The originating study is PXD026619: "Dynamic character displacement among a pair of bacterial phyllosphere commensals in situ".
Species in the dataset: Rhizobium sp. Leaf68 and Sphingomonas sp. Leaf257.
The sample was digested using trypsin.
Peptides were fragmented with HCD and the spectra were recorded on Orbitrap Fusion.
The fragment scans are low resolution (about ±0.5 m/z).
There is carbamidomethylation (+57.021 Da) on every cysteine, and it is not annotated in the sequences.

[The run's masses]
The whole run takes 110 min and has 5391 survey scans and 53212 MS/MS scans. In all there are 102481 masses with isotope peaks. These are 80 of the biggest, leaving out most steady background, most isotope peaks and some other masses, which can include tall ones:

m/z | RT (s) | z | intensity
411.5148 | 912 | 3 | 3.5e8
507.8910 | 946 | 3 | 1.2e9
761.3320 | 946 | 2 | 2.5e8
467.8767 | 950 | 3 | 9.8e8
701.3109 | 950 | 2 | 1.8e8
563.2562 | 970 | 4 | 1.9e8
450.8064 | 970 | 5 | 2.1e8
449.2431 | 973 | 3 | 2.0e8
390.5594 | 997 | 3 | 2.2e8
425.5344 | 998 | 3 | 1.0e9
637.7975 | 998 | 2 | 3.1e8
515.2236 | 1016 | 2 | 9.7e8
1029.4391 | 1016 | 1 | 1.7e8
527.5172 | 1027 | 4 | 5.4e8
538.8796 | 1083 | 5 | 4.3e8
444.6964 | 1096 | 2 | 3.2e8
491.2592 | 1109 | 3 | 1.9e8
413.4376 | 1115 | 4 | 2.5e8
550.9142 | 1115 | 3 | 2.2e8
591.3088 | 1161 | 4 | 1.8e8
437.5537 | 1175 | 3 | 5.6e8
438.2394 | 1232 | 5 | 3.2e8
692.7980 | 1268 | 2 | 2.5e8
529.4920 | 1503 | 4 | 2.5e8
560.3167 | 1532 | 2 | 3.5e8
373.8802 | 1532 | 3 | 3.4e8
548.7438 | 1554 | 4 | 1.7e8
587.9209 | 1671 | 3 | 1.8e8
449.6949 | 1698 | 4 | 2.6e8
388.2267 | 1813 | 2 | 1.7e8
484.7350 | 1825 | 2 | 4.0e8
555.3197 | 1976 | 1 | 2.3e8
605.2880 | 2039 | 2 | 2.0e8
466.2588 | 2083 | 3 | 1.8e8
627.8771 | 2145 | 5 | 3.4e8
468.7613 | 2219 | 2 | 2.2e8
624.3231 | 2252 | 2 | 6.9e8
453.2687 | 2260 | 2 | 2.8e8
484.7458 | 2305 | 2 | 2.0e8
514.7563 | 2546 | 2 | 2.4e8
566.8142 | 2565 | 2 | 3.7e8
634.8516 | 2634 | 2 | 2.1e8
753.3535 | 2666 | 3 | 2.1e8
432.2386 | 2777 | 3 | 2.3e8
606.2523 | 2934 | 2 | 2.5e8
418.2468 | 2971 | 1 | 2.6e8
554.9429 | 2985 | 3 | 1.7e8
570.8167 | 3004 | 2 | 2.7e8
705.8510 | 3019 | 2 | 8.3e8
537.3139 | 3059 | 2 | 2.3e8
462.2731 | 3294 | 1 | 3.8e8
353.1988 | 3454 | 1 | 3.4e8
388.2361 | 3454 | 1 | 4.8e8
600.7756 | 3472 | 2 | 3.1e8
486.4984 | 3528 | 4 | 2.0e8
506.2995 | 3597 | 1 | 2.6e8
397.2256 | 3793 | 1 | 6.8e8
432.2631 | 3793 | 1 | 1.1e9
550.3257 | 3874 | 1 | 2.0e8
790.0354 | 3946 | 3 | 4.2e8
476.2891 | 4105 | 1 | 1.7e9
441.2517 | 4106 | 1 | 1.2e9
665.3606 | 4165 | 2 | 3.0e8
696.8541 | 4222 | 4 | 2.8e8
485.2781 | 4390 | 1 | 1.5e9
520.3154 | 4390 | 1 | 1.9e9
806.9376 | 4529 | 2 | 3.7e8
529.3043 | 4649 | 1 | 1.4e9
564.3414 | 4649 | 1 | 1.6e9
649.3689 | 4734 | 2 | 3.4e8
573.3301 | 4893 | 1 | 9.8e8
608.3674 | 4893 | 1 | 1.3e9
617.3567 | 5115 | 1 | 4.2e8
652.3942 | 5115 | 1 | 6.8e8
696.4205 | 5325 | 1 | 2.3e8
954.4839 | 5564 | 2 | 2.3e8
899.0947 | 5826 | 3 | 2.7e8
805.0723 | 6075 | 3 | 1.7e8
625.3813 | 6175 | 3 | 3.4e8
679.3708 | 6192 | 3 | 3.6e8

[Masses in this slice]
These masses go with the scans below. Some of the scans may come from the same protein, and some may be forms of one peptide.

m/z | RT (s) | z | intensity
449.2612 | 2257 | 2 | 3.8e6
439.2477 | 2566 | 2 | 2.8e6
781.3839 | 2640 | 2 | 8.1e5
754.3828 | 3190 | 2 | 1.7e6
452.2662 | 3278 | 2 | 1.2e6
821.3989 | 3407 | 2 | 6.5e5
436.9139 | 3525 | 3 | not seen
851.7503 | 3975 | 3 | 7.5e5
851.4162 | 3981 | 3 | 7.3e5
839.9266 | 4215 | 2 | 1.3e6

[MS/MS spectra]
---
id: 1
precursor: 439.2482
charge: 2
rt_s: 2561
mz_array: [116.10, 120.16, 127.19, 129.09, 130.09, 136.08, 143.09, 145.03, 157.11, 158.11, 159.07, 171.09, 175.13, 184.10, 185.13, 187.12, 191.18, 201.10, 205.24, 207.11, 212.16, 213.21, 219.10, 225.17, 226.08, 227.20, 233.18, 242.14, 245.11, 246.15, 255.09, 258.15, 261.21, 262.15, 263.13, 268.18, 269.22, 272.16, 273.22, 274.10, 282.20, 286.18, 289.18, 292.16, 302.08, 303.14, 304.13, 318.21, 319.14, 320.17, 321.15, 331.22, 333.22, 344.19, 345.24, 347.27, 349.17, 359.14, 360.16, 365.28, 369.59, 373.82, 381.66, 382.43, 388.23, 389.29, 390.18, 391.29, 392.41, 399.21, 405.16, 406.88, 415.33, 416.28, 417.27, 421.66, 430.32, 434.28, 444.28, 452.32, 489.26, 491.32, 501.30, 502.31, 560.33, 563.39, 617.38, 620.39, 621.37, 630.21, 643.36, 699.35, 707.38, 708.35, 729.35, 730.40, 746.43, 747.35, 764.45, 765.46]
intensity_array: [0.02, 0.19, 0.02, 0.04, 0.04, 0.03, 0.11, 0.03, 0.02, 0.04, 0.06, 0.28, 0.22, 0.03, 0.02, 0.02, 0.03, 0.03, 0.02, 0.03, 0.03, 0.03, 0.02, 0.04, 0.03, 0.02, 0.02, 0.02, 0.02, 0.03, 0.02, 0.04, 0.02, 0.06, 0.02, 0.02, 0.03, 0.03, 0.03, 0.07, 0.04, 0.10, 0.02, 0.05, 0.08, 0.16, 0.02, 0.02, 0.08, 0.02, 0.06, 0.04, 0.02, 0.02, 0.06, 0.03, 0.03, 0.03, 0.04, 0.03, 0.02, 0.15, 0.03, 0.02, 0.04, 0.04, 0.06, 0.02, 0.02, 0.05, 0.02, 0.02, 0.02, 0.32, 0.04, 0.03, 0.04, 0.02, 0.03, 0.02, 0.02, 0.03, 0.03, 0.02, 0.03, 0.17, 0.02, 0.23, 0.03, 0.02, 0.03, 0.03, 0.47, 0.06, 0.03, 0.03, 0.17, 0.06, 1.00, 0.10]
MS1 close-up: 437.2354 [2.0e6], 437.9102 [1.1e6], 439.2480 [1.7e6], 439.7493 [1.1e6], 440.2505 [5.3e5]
First choice: IGSGFLQR
Conf.: 0.99
Source protein: Aspartyl protease family protein (N4G62_02140, A0ABU5LM82, Sphingomonas sanguinis)
Fragment matches:
175.13	y(1)
303.14	y(2)
416.28	y(3)
563.39	y(4)
620.39	y(5)
707.38	y(6)
764.45	y(7)
171.09	b(2)
258.15	b(3)
157.11	y(1)-H2O
158.11	y(1)-NH3
286.18	y(2)-NH3
399.21	y(3)-NH3
746.43	y(7)-H2O
373.82	y(7)-H2O²⁺
444.28	b(5)-H2O
143.09	a(2)
120.16	imm. F
417.27	y(3) M+1
621.37	y(5) M+1
708.35	y(6) M+1
765.46	y(7) M+1

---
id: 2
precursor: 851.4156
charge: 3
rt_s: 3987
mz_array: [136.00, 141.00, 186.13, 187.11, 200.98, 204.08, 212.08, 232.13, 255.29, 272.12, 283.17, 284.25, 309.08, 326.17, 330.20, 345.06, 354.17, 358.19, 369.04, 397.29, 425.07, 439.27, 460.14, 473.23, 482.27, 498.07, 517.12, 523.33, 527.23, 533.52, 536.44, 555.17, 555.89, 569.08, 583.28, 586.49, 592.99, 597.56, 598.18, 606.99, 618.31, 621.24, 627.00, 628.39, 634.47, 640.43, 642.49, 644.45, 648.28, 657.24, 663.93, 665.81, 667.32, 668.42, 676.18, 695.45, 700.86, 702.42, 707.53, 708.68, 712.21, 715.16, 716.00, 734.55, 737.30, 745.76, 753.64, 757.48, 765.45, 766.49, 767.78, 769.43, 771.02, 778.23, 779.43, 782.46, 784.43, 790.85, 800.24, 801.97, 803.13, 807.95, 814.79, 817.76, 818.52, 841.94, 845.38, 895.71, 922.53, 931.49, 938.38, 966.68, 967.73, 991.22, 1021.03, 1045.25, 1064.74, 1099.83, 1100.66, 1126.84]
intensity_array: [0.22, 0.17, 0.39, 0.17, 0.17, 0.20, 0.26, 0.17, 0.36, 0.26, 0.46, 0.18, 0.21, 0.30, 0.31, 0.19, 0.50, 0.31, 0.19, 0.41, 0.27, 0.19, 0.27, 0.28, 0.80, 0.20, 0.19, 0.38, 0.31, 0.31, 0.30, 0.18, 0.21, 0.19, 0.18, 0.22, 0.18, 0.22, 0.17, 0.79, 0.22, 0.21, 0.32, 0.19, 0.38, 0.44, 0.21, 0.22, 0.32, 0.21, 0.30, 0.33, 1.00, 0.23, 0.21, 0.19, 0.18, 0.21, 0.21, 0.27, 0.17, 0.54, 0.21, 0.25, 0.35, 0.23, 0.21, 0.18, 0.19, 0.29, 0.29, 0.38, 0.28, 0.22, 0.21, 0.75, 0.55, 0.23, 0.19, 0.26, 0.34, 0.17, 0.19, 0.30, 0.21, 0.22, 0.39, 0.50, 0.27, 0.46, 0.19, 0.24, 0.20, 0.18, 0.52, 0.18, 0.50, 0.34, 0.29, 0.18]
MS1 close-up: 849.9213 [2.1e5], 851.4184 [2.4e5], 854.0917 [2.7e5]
First choice: GGPAAASGWREGDTICAIDGQPIPR
Conf.: 0.99
Source protein: Aspartyl protease family protein (N4G62_02140, A0ABU5LM82, Sphingomonas sanguinis)
Fragment matches:
272.12	y(2)
482.27	y(4)
667.32	y(6)
782.46	y(7)
966.68	y(9)
1021.03	y(18)²⁺
1064.74	y(19)²⁺
212.08	b(3)
283.17	b(4)
354.17	b(5)
606.99	b(13)²⁺
657.24	b(14)²⁺
737.30	b(9)-H2O
326.17	a(5)
845.38	parent-H2O³⁺
668.42	y(6) M+1

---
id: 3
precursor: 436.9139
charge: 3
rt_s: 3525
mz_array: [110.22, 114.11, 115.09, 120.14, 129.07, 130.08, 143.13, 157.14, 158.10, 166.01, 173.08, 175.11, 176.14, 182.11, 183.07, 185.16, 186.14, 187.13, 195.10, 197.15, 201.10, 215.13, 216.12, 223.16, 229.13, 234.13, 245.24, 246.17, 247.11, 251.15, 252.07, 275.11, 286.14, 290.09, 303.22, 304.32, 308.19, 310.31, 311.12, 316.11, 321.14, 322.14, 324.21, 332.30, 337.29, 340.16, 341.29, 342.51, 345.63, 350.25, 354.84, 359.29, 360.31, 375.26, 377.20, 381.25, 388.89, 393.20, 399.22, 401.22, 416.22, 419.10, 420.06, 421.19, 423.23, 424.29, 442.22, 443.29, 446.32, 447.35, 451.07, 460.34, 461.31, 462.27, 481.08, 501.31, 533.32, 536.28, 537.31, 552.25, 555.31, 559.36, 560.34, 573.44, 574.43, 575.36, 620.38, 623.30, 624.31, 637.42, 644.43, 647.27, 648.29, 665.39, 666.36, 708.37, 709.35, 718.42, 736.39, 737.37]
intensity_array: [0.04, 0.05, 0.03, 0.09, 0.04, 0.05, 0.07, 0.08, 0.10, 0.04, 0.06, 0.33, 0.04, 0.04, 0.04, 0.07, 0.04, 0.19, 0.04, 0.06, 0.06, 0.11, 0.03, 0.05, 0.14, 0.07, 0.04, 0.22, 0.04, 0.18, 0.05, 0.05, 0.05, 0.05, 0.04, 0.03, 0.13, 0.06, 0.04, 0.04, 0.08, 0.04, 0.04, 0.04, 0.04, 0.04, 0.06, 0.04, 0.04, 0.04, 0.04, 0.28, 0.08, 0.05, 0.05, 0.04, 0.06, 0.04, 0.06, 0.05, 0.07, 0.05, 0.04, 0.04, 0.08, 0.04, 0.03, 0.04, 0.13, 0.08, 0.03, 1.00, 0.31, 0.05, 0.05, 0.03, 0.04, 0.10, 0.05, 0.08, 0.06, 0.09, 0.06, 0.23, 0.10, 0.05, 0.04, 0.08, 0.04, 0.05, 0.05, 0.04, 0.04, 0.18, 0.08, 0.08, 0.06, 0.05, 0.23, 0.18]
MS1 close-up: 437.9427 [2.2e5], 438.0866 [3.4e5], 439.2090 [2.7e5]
First choice: ADVLHEAIALTR
Conf.: 0.98
Source protein: Biotin carboxylase (accC, A0A2K9ZJ71, Rhizobium leguminosarum)
Fragment matches:
175.11	y(1)
460.34	y(4)
573.44	y(5)
644.43	y(6)
187.13	b(2)
286.14	b(3)
399.22	b(4)
536.28	b(5)
665.39	b(6)
736.39	b(7)
158.10	y(1)-NH3
461.31	y(4) M+1
537.31	b(5) M+1
574.43	y(5) M+1
666.36	b(6) M+1

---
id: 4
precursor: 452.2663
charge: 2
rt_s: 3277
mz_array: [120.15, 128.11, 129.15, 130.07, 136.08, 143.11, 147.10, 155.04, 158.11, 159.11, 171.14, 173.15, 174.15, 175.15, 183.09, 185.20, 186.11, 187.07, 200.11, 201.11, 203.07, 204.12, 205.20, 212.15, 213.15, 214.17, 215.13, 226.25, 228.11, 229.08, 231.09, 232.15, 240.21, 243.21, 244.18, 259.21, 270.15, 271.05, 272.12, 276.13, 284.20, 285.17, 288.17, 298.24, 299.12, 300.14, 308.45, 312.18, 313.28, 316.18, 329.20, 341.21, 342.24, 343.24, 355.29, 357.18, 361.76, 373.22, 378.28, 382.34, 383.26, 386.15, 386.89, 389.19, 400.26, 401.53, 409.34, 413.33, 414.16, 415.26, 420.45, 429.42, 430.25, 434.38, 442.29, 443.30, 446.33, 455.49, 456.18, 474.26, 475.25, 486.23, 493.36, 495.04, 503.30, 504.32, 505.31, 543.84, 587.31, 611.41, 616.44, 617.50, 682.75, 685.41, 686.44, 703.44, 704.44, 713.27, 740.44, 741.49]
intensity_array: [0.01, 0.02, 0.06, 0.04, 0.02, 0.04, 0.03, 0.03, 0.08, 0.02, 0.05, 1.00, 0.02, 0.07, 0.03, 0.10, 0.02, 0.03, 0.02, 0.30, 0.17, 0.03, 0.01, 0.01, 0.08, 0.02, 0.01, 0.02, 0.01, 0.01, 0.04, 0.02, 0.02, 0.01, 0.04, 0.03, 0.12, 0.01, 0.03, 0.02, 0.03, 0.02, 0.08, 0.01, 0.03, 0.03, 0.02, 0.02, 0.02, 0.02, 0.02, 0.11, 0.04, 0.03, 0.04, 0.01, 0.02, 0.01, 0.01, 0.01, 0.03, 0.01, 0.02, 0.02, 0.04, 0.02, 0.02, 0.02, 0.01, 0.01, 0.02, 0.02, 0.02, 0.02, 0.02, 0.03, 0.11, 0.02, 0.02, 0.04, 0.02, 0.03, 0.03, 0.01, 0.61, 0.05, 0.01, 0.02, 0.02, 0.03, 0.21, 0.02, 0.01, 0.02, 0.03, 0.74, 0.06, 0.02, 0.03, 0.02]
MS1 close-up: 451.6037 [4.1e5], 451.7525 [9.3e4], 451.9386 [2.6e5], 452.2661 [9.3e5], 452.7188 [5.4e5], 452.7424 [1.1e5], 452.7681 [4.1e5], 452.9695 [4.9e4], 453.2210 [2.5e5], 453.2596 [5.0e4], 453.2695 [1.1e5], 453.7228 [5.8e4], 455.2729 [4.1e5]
First choice: SLSLGGLTR
Conf.: 0.98
Source protein: Aspartyl protease family protein (N4G62_02140, A0ABU5LM82, Sphingomonas sanguinis)
Fragment matches:
175.15	y(1)
276.13	y(2)
446.33	y(4)
503.30	y(5)
616.44	y(6)
703.44	y(7)
201.11	b(2)
288.17	b(3)
158.11	y(1)-NH3
685.41	y(7)-H2O
686.44	y(7)-NH3
183.09	b(2)-H2O
270.15	b(3)-H2O
383.26	b(4)-H2O
173.15	a(2)
504.32	y(5) M+1
617.50	y(6) M+1
704.44	y(7) M+1

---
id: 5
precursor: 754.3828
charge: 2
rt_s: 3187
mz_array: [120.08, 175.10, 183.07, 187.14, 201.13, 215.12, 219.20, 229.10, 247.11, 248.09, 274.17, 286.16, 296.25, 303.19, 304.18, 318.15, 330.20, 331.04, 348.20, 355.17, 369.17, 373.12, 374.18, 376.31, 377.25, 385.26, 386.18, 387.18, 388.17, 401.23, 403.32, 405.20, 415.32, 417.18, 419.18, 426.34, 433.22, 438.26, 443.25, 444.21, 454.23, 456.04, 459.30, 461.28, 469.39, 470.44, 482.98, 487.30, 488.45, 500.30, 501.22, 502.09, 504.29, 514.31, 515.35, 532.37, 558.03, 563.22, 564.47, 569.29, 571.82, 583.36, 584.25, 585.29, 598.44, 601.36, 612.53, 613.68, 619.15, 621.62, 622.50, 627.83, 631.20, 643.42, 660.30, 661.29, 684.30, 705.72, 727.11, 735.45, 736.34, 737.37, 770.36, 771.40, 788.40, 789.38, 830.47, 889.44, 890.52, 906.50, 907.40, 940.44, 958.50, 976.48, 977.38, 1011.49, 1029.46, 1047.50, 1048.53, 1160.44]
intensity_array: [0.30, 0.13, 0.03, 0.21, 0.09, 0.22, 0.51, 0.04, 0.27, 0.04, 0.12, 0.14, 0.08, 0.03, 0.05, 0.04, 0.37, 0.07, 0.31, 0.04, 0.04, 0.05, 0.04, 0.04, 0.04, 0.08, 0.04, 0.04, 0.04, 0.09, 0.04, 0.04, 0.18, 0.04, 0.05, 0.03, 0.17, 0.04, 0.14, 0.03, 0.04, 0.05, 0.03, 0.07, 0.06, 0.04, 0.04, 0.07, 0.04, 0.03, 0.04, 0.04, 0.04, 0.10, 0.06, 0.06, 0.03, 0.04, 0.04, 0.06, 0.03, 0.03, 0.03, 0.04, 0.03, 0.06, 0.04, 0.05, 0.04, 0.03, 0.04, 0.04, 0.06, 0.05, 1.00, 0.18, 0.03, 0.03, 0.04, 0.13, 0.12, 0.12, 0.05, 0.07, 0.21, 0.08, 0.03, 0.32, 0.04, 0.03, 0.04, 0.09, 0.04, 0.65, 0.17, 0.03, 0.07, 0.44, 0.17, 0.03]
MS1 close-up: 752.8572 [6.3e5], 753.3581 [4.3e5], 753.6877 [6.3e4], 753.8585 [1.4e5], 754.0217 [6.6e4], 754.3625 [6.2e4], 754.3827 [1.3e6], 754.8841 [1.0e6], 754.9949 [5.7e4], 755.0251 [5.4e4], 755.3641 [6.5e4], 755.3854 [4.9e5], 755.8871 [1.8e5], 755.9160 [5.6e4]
First choice: FVTLASTQPCEVR
Conf.: 0.99
Source protein: HPr family phosphocarrier protein (HKX05_06380, A0A7Y7QU75, Sphingomonas sanguinis)
Fragment matches:
175.10	y(1)
274.17	y(2)
403.32	y(3)
563.22	y(4)
660.30	y(5)
788.40	y(6)
889.44	y(7)
976.48	y(8)
1047.50	y(9)
247.11	b(2)
348.20	b(3)
461.28	b(4)
532.37	b(5)
385.26	y(3)-H2O
770.36	y(6)-H2O
771.40	y(6)-NH3
958.50	y(8)-H2O
1029.46	y(9)-H2O
229.10	b(2)-H2O
330.20	b(3)-H2O
443.25	b(4)-H2O
514.31	b(5)-H2O
601.36	b(6)-H2O
830.47	b(8)-H2O
219.20	a(2)
433.22	a(4)
504.29	a(5)
444.21	b(4)-H2O M+1
661.29	y(5) M+1
789.38	y(6) M+1
890.52	y(7) M+1
977.38	y(8) M+1
1048.53	y(9) M+1

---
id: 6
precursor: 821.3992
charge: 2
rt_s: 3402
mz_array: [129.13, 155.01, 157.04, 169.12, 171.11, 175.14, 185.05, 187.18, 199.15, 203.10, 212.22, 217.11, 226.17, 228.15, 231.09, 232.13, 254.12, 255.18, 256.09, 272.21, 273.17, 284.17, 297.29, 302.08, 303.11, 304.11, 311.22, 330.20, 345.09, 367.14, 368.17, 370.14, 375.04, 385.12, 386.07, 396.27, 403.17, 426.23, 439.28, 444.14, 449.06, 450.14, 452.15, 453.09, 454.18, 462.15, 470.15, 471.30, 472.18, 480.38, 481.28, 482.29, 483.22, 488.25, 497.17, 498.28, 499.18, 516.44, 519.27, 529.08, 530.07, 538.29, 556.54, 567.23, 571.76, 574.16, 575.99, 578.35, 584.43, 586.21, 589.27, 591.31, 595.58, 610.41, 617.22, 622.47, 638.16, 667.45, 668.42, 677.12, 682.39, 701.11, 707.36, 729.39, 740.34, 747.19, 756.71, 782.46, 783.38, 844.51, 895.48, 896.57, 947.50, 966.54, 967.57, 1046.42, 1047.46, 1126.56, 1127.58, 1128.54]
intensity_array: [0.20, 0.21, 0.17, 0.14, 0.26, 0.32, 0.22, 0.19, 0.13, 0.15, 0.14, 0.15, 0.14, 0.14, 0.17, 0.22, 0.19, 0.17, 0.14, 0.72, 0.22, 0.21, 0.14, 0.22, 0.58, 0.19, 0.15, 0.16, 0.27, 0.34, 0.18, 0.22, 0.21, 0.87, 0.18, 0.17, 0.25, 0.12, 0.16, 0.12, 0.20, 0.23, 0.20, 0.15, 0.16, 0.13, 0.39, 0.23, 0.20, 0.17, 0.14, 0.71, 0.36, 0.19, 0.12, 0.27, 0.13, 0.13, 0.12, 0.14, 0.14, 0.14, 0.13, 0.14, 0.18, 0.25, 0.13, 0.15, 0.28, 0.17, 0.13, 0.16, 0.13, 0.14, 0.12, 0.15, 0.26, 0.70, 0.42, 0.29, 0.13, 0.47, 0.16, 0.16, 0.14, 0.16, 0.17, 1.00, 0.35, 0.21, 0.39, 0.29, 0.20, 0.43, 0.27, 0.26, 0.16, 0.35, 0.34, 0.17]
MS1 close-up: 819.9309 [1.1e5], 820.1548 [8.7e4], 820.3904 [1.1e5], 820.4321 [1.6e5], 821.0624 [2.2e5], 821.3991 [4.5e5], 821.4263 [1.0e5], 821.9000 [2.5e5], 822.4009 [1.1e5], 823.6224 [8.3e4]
Against scan 2, the neutral mass is about 910.44 Da lighter. Recurring here: that scan's y(2), y(4), y(6), y(7) and y(9).
First choice: EGDTICAIDGQPIPR
Conf.: 0.99
Source protein: Aspartyl protease family protein (N4G62_02140, A0ABU5LM82, Sphingomonas sanguinis)
Fragment matches:
175.14	y(1)
272.21	y(2)
482.29	y(4)
610.41	y(5)
667.45	y(6)
782.46	y(7)
895.48	y(8)
966.54	y(9)
1126.56	y(10)
187.18	b(2)
302.08	b(3)
403.17	b(4)
254.12	y(2)-H2O
169.12	b(2)-H2O
284.17	b(3)-H2O
498.28	b(5)-H2O
488.25	a(5)
385.12	b(4)-H2O or y(3)
783.38	y(7) M+1
896.57	y(8) M+1
967.57	y(9) M+1

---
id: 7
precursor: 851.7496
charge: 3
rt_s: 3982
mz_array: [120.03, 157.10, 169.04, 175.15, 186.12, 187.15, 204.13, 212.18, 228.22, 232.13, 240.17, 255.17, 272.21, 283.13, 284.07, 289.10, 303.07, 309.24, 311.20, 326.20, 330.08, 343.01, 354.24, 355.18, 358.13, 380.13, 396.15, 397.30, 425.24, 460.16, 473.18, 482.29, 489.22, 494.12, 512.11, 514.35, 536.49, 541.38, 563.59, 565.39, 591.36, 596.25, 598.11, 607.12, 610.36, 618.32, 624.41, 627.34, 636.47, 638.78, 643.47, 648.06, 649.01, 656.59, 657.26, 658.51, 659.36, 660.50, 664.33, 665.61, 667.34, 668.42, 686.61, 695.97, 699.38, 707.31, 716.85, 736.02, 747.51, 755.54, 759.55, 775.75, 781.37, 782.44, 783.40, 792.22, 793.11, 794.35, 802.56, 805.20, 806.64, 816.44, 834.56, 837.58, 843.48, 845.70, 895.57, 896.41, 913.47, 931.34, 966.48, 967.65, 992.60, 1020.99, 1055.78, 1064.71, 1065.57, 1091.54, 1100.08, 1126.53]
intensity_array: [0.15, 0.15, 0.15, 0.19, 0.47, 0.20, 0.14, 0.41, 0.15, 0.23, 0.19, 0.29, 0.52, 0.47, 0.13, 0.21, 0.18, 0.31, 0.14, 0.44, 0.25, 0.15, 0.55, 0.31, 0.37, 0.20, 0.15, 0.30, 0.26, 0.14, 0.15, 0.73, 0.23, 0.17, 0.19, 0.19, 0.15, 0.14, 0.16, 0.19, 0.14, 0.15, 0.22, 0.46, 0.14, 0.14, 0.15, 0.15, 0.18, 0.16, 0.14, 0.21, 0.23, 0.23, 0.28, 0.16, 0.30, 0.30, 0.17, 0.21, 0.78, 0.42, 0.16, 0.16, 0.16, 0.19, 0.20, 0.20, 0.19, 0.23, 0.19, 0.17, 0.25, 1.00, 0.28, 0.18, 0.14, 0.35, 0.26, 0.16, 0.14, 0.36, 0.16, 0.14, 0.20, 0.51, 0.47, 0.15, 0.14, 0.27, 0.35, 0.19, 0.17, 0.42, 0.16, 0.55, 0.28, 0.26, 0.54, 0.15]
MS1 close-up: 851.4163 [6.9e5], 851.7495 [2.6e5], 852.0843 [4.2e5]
First choice: GGPAAASGWREGDTICAIDGQPIPR via the M+1 peak
Conf.: 0.99
Source protein: Aspartyl protease family protein (N4G62_02140, A0ABU5LM82, Sphingomonas sanguinis)
Fragment matches:
175.15	y(1)
272.21	y(2)
482.29	y(4)
610.36	y(5)
667.34	y(6)
782.44	y(7)
895.57	y(8)
966.48	y(9)
1126.53	y(10)
992.60	y(17)²⁺
1020.99	y(18)²⁺
1064.71	y(19)²⁺
1100.08	y(20)²⁺
212.18	b(3)
283.13	b(4)
354.24	b(5)
425.24	b(6)
607.12	b(13)²⁺
657.26	b(14)²⁺
794.35	b(16)²⁺
157.10	y(1)-H2O
255.17	y(2)-NH3 or a(4)
845.70	parent-H2O³⁺
668.42	y(6) M+1
783.40	y(7) M+1
896.41	y(8) M+1
967.65	y(9) M+1

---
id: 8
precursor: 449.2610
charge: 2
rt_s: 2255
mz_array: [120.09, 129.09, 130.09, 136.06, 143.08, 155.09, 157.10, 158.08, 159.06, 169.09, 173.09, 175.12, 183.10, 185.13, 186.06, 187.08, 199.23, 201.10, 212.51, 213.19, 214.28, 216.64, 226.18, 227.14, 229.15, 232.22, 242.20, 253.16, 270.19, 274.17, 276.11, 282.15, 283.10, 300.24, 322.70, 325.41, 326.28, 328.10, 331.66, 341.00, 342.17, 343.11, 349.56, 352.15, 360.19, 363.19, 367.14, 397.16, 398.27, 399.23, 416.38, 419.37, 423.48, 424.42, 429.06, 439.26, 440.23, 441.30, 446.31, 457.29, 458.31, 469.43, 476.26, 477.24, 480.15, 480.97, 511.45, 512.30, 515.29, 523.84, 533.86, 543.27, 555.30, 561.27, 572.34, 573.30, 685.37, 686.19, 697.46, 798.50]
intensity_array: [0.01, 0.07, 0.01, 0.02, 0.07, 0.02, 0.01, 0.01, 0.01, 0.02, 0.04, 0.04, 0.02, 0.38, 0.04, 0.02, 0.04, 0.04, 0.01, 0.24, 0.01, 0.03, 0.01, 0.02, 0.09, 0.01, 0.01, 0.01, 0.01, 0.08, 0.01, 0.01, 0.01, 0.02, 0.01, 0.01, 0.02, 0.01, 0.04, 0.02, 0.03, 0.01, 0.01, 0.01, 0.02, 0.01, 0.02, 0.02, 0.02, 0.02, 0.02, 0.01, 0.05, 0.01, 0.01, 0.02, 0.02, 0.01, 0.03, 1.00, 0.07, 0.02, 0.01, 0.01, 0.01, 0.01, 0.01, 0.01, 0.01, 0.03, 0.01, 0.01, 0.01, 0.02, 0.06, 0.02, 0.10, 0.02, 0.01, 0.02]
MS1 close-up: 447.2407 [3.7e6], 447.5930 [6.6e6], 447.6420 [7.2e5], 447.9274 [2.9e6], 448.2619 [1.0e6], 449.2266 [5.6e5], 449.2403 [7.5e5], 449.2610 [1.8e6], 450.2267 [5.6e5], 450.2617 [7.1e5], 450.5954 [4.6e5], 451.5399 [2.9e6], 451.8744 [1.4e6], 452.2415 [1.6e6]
First choice: VLLDPGAGR
Conf.: 0.95
Source protein: Aspartyl protease family protein (N4G62_02140, A0ABU5LM82, Sphingomonas sanguinis)
Fragment matches:
175.12	y(1)
360.19	y(4)
457.29	y(5)
229.15	y(5)²⁺
572.34	y(6)
685.37	y(7)
213.19	b(2)
342.17	y(4)-H2O
185.13	a(2)
458.31	y(5) M+1
573.30	y(6) M+1
686.19	y(7) M+1

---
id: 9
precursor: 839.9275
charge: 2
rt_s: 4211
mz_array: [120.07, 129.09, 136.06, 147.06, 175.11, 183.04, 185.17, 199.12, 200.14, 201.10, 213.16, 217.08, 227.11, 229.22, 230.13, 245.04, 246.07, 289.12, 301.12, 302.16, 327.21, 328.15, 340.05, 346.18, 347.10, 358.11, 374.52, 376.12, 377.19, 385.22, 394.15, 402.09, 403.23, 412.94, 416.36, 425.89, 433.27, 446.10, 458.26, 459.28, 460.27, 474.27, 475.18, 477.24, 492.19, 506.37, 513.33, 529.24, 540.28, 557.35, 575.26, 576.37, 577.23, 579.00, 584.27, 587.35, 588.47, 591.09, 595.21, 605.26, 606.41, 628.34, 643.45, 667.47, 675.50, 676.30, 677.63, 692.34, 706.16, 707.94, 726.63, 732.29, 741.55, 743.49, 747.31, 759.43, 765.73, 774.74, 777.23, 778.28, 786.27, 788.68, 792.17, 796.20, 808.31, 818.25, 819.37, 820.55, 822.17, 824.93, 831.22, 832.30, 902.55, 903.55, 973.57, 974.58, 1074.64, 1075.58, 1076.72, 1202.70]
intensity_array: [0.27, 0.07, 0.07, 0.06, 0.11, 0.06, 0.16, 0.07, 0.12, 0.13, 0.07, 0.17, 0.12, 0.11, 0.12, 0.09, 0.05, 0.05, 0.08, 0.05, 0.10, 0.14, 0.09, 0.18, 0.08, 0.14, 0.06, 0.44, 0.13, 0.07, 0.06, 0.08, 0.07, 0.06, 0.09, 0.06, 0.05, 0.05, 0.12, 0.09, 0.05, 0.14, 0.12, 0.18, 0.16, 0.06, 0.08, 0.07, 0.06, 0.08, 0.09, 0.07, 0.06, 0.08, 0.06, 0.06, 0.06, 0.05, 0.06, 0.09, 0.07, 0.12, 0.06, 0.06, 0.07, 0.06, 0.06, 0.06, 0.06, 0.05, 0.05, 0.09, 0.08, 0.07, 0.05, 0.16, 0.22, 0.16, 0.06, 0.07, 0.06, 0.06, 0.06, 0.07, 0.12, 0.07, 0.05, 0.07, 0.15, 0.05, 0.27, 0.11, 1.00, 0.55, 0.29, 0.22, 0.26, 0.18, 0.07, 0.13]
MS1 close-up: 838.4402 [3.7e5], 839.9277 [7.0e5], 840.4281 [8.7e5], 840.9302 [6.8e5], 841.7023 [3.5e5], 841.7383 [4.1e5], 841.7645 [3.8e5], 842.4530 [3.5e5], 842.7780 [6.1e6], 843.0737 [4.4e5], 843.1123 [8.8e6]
First choice: MPFTGATAPLTVSTER
Conf.: 0.99
Source protein: Aspartyl protease family protein (N4G62_02140, A0ABU5LM82, Sphingomonas sanguinis)
Fragment matches:
175.11	y(1)
492.19	y(4)
692.34	y(6)
902.55	y(8)
973.57	y(9)
1074.64	y(10)
1202.70	y(12)
774.74	y(15)²⁺
229.22	b(2)
376.12	b(3)
477.24	b(4)
605.26	b(6)
474.27	y(4)-H2O
358.11	b(3)-H2O
587.35	b(6)-H2O
759.43	b(8)-H2O
201.10	a(2)
506.37	a(5)
831.22	parent-H2O²⁺
120.07	imm. F
377.19	b(3) M+1
903.55	y(8) M+1
974.58	y(9) M+1
1075.58	y(10) M+1

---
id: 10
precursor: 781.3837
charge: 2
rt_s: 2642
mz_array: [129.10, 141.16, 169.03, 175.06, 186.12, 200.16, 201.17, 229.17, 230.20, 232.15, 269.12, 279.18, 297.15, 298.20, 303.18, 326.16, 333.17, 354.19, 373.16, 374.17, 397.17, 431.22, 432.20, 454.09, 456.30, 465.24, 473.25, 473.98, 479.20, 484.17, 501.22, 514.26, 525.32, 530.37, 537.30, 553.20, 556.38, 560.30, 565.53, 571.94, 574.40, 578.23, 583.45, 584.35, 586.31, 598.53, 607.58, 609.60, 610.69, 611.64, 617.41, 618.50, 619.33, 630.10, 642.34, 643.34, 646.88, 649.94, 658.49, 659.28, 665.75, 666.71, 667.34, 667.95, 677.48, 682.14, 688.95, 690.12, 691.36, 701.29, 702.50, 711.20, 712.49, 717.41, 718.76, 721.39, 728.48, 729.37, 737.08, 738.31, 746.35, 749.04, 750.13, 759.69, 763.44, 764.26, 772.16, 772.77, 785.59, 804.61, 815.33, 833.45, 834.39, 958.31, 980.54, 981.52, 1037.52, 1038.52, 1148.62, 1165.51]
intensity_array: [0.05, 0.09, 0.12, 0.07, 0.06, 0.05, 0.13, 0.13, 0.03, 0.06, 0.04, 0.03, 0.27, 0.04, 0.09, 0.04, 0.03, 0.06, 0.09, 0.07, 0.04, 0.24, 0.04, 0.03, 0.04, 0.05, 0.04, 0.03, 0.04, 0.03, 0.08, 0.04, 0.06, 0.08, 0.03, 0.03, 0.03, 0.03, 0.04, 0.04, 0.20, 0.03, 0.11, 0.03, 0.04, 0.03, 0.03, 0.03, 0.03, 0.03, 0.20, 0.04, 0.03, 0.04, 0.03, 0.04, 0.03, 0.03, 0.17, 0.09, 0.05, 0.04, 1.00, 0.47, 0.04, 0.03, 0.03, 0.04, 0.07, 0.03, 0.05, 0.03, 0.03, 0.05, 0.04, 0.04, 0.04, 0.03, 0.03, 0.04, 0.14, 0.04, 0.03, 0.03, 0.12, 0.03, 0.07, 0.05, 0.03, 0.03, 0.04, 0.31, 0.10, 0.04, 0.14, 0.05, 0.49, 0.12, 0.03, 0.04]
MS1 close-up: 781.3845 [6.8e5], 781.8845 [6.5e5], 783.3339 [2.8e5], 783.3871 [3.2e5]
First choice: VEPAQGFSESVGAAGR
Conf.: 0.99
Source protein: Aspartyl protease family protein (N4G62_02140, A0ABU5LM82, Sphingomonas sanguinis)
Fragment matches:
175.06	y(1)
232.15	y(2)
303.18	y(3)
431.22	y(5)
530.37	y(6)
617.41	y(7)
746.35	y(8)
833.45	y(9)
980.54	y(10)
1037.52	y(11)
1165.51	y(12)
583.45	y(12)²⁺
667.34	y(14)²⁺
229.17	b(2)
326.16	b(3)
397.17	b(4)
525.32	b(5)
728.48	y(8)-H2O
574.40	y(12)-H2O²⁺
658.49	y(14)-H2O²⁺
201.17	a(2)
432.20	y(5) M+1
618.50	y(7) M+1
834.39	y(9) M+1
981.52	y(10) M+1
1038.52	y(11) M+1

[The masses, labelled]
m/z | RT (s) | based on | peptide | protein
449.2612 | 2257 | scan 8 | VLLDPGAGR | Aspartyl protease family protein (A0ABU5LM82)
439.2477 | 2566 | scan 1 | IGSGFLQR | Aspartyl protease family protein (A0ABU5LM82)
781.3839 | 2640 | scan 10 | VEPAQGFSESVGAAGR | Aspartyl protease family protein (A0ABU5LM82)
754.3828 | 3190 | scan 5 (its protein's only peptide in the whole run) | FVTLASTQPCEVR | HPr family phosphocarrier protein (A0A7Y7QU75) (rests on one peptide)
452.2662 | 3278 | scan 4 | SLSLGGLTR | Aspartyl protease family protein (A0ABU5LM82)
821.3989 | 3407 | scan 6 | EGDTICAIDGQPIPR | Aspartyl protease family protein (A0ABU5LM82)
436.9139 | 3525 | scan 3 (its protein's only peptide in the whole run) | ADVLHEAIALTR | accC (rests on one peptide)
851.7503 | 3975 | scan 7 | GGPAAASGWREGDTICAIDGQPIPR via the M+1 peak | Aspartyl protease family protein (A0ABU5LM82)
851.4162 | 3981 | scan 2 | GGPAAASGWREGDTICAIDGQPIPR | Aspartyl protease family protein (A0ABU5LM82)
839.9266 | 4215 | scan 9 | MPFTGATAPLTVSTER | Aspartyl protease family protein (A0ABU5LM82)

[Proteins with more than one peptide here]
- Scans 1, 2, 4, 6, 7, 8, 9 and 10: 7 peptides of Aspartyl protease family protein (N4G62_02140, A0ABU5LM82, Sphingomonas sanguinis). These scans cover residues 126-134, 186-201, 281-304, 307-315 and 352-376 of its 413 residues.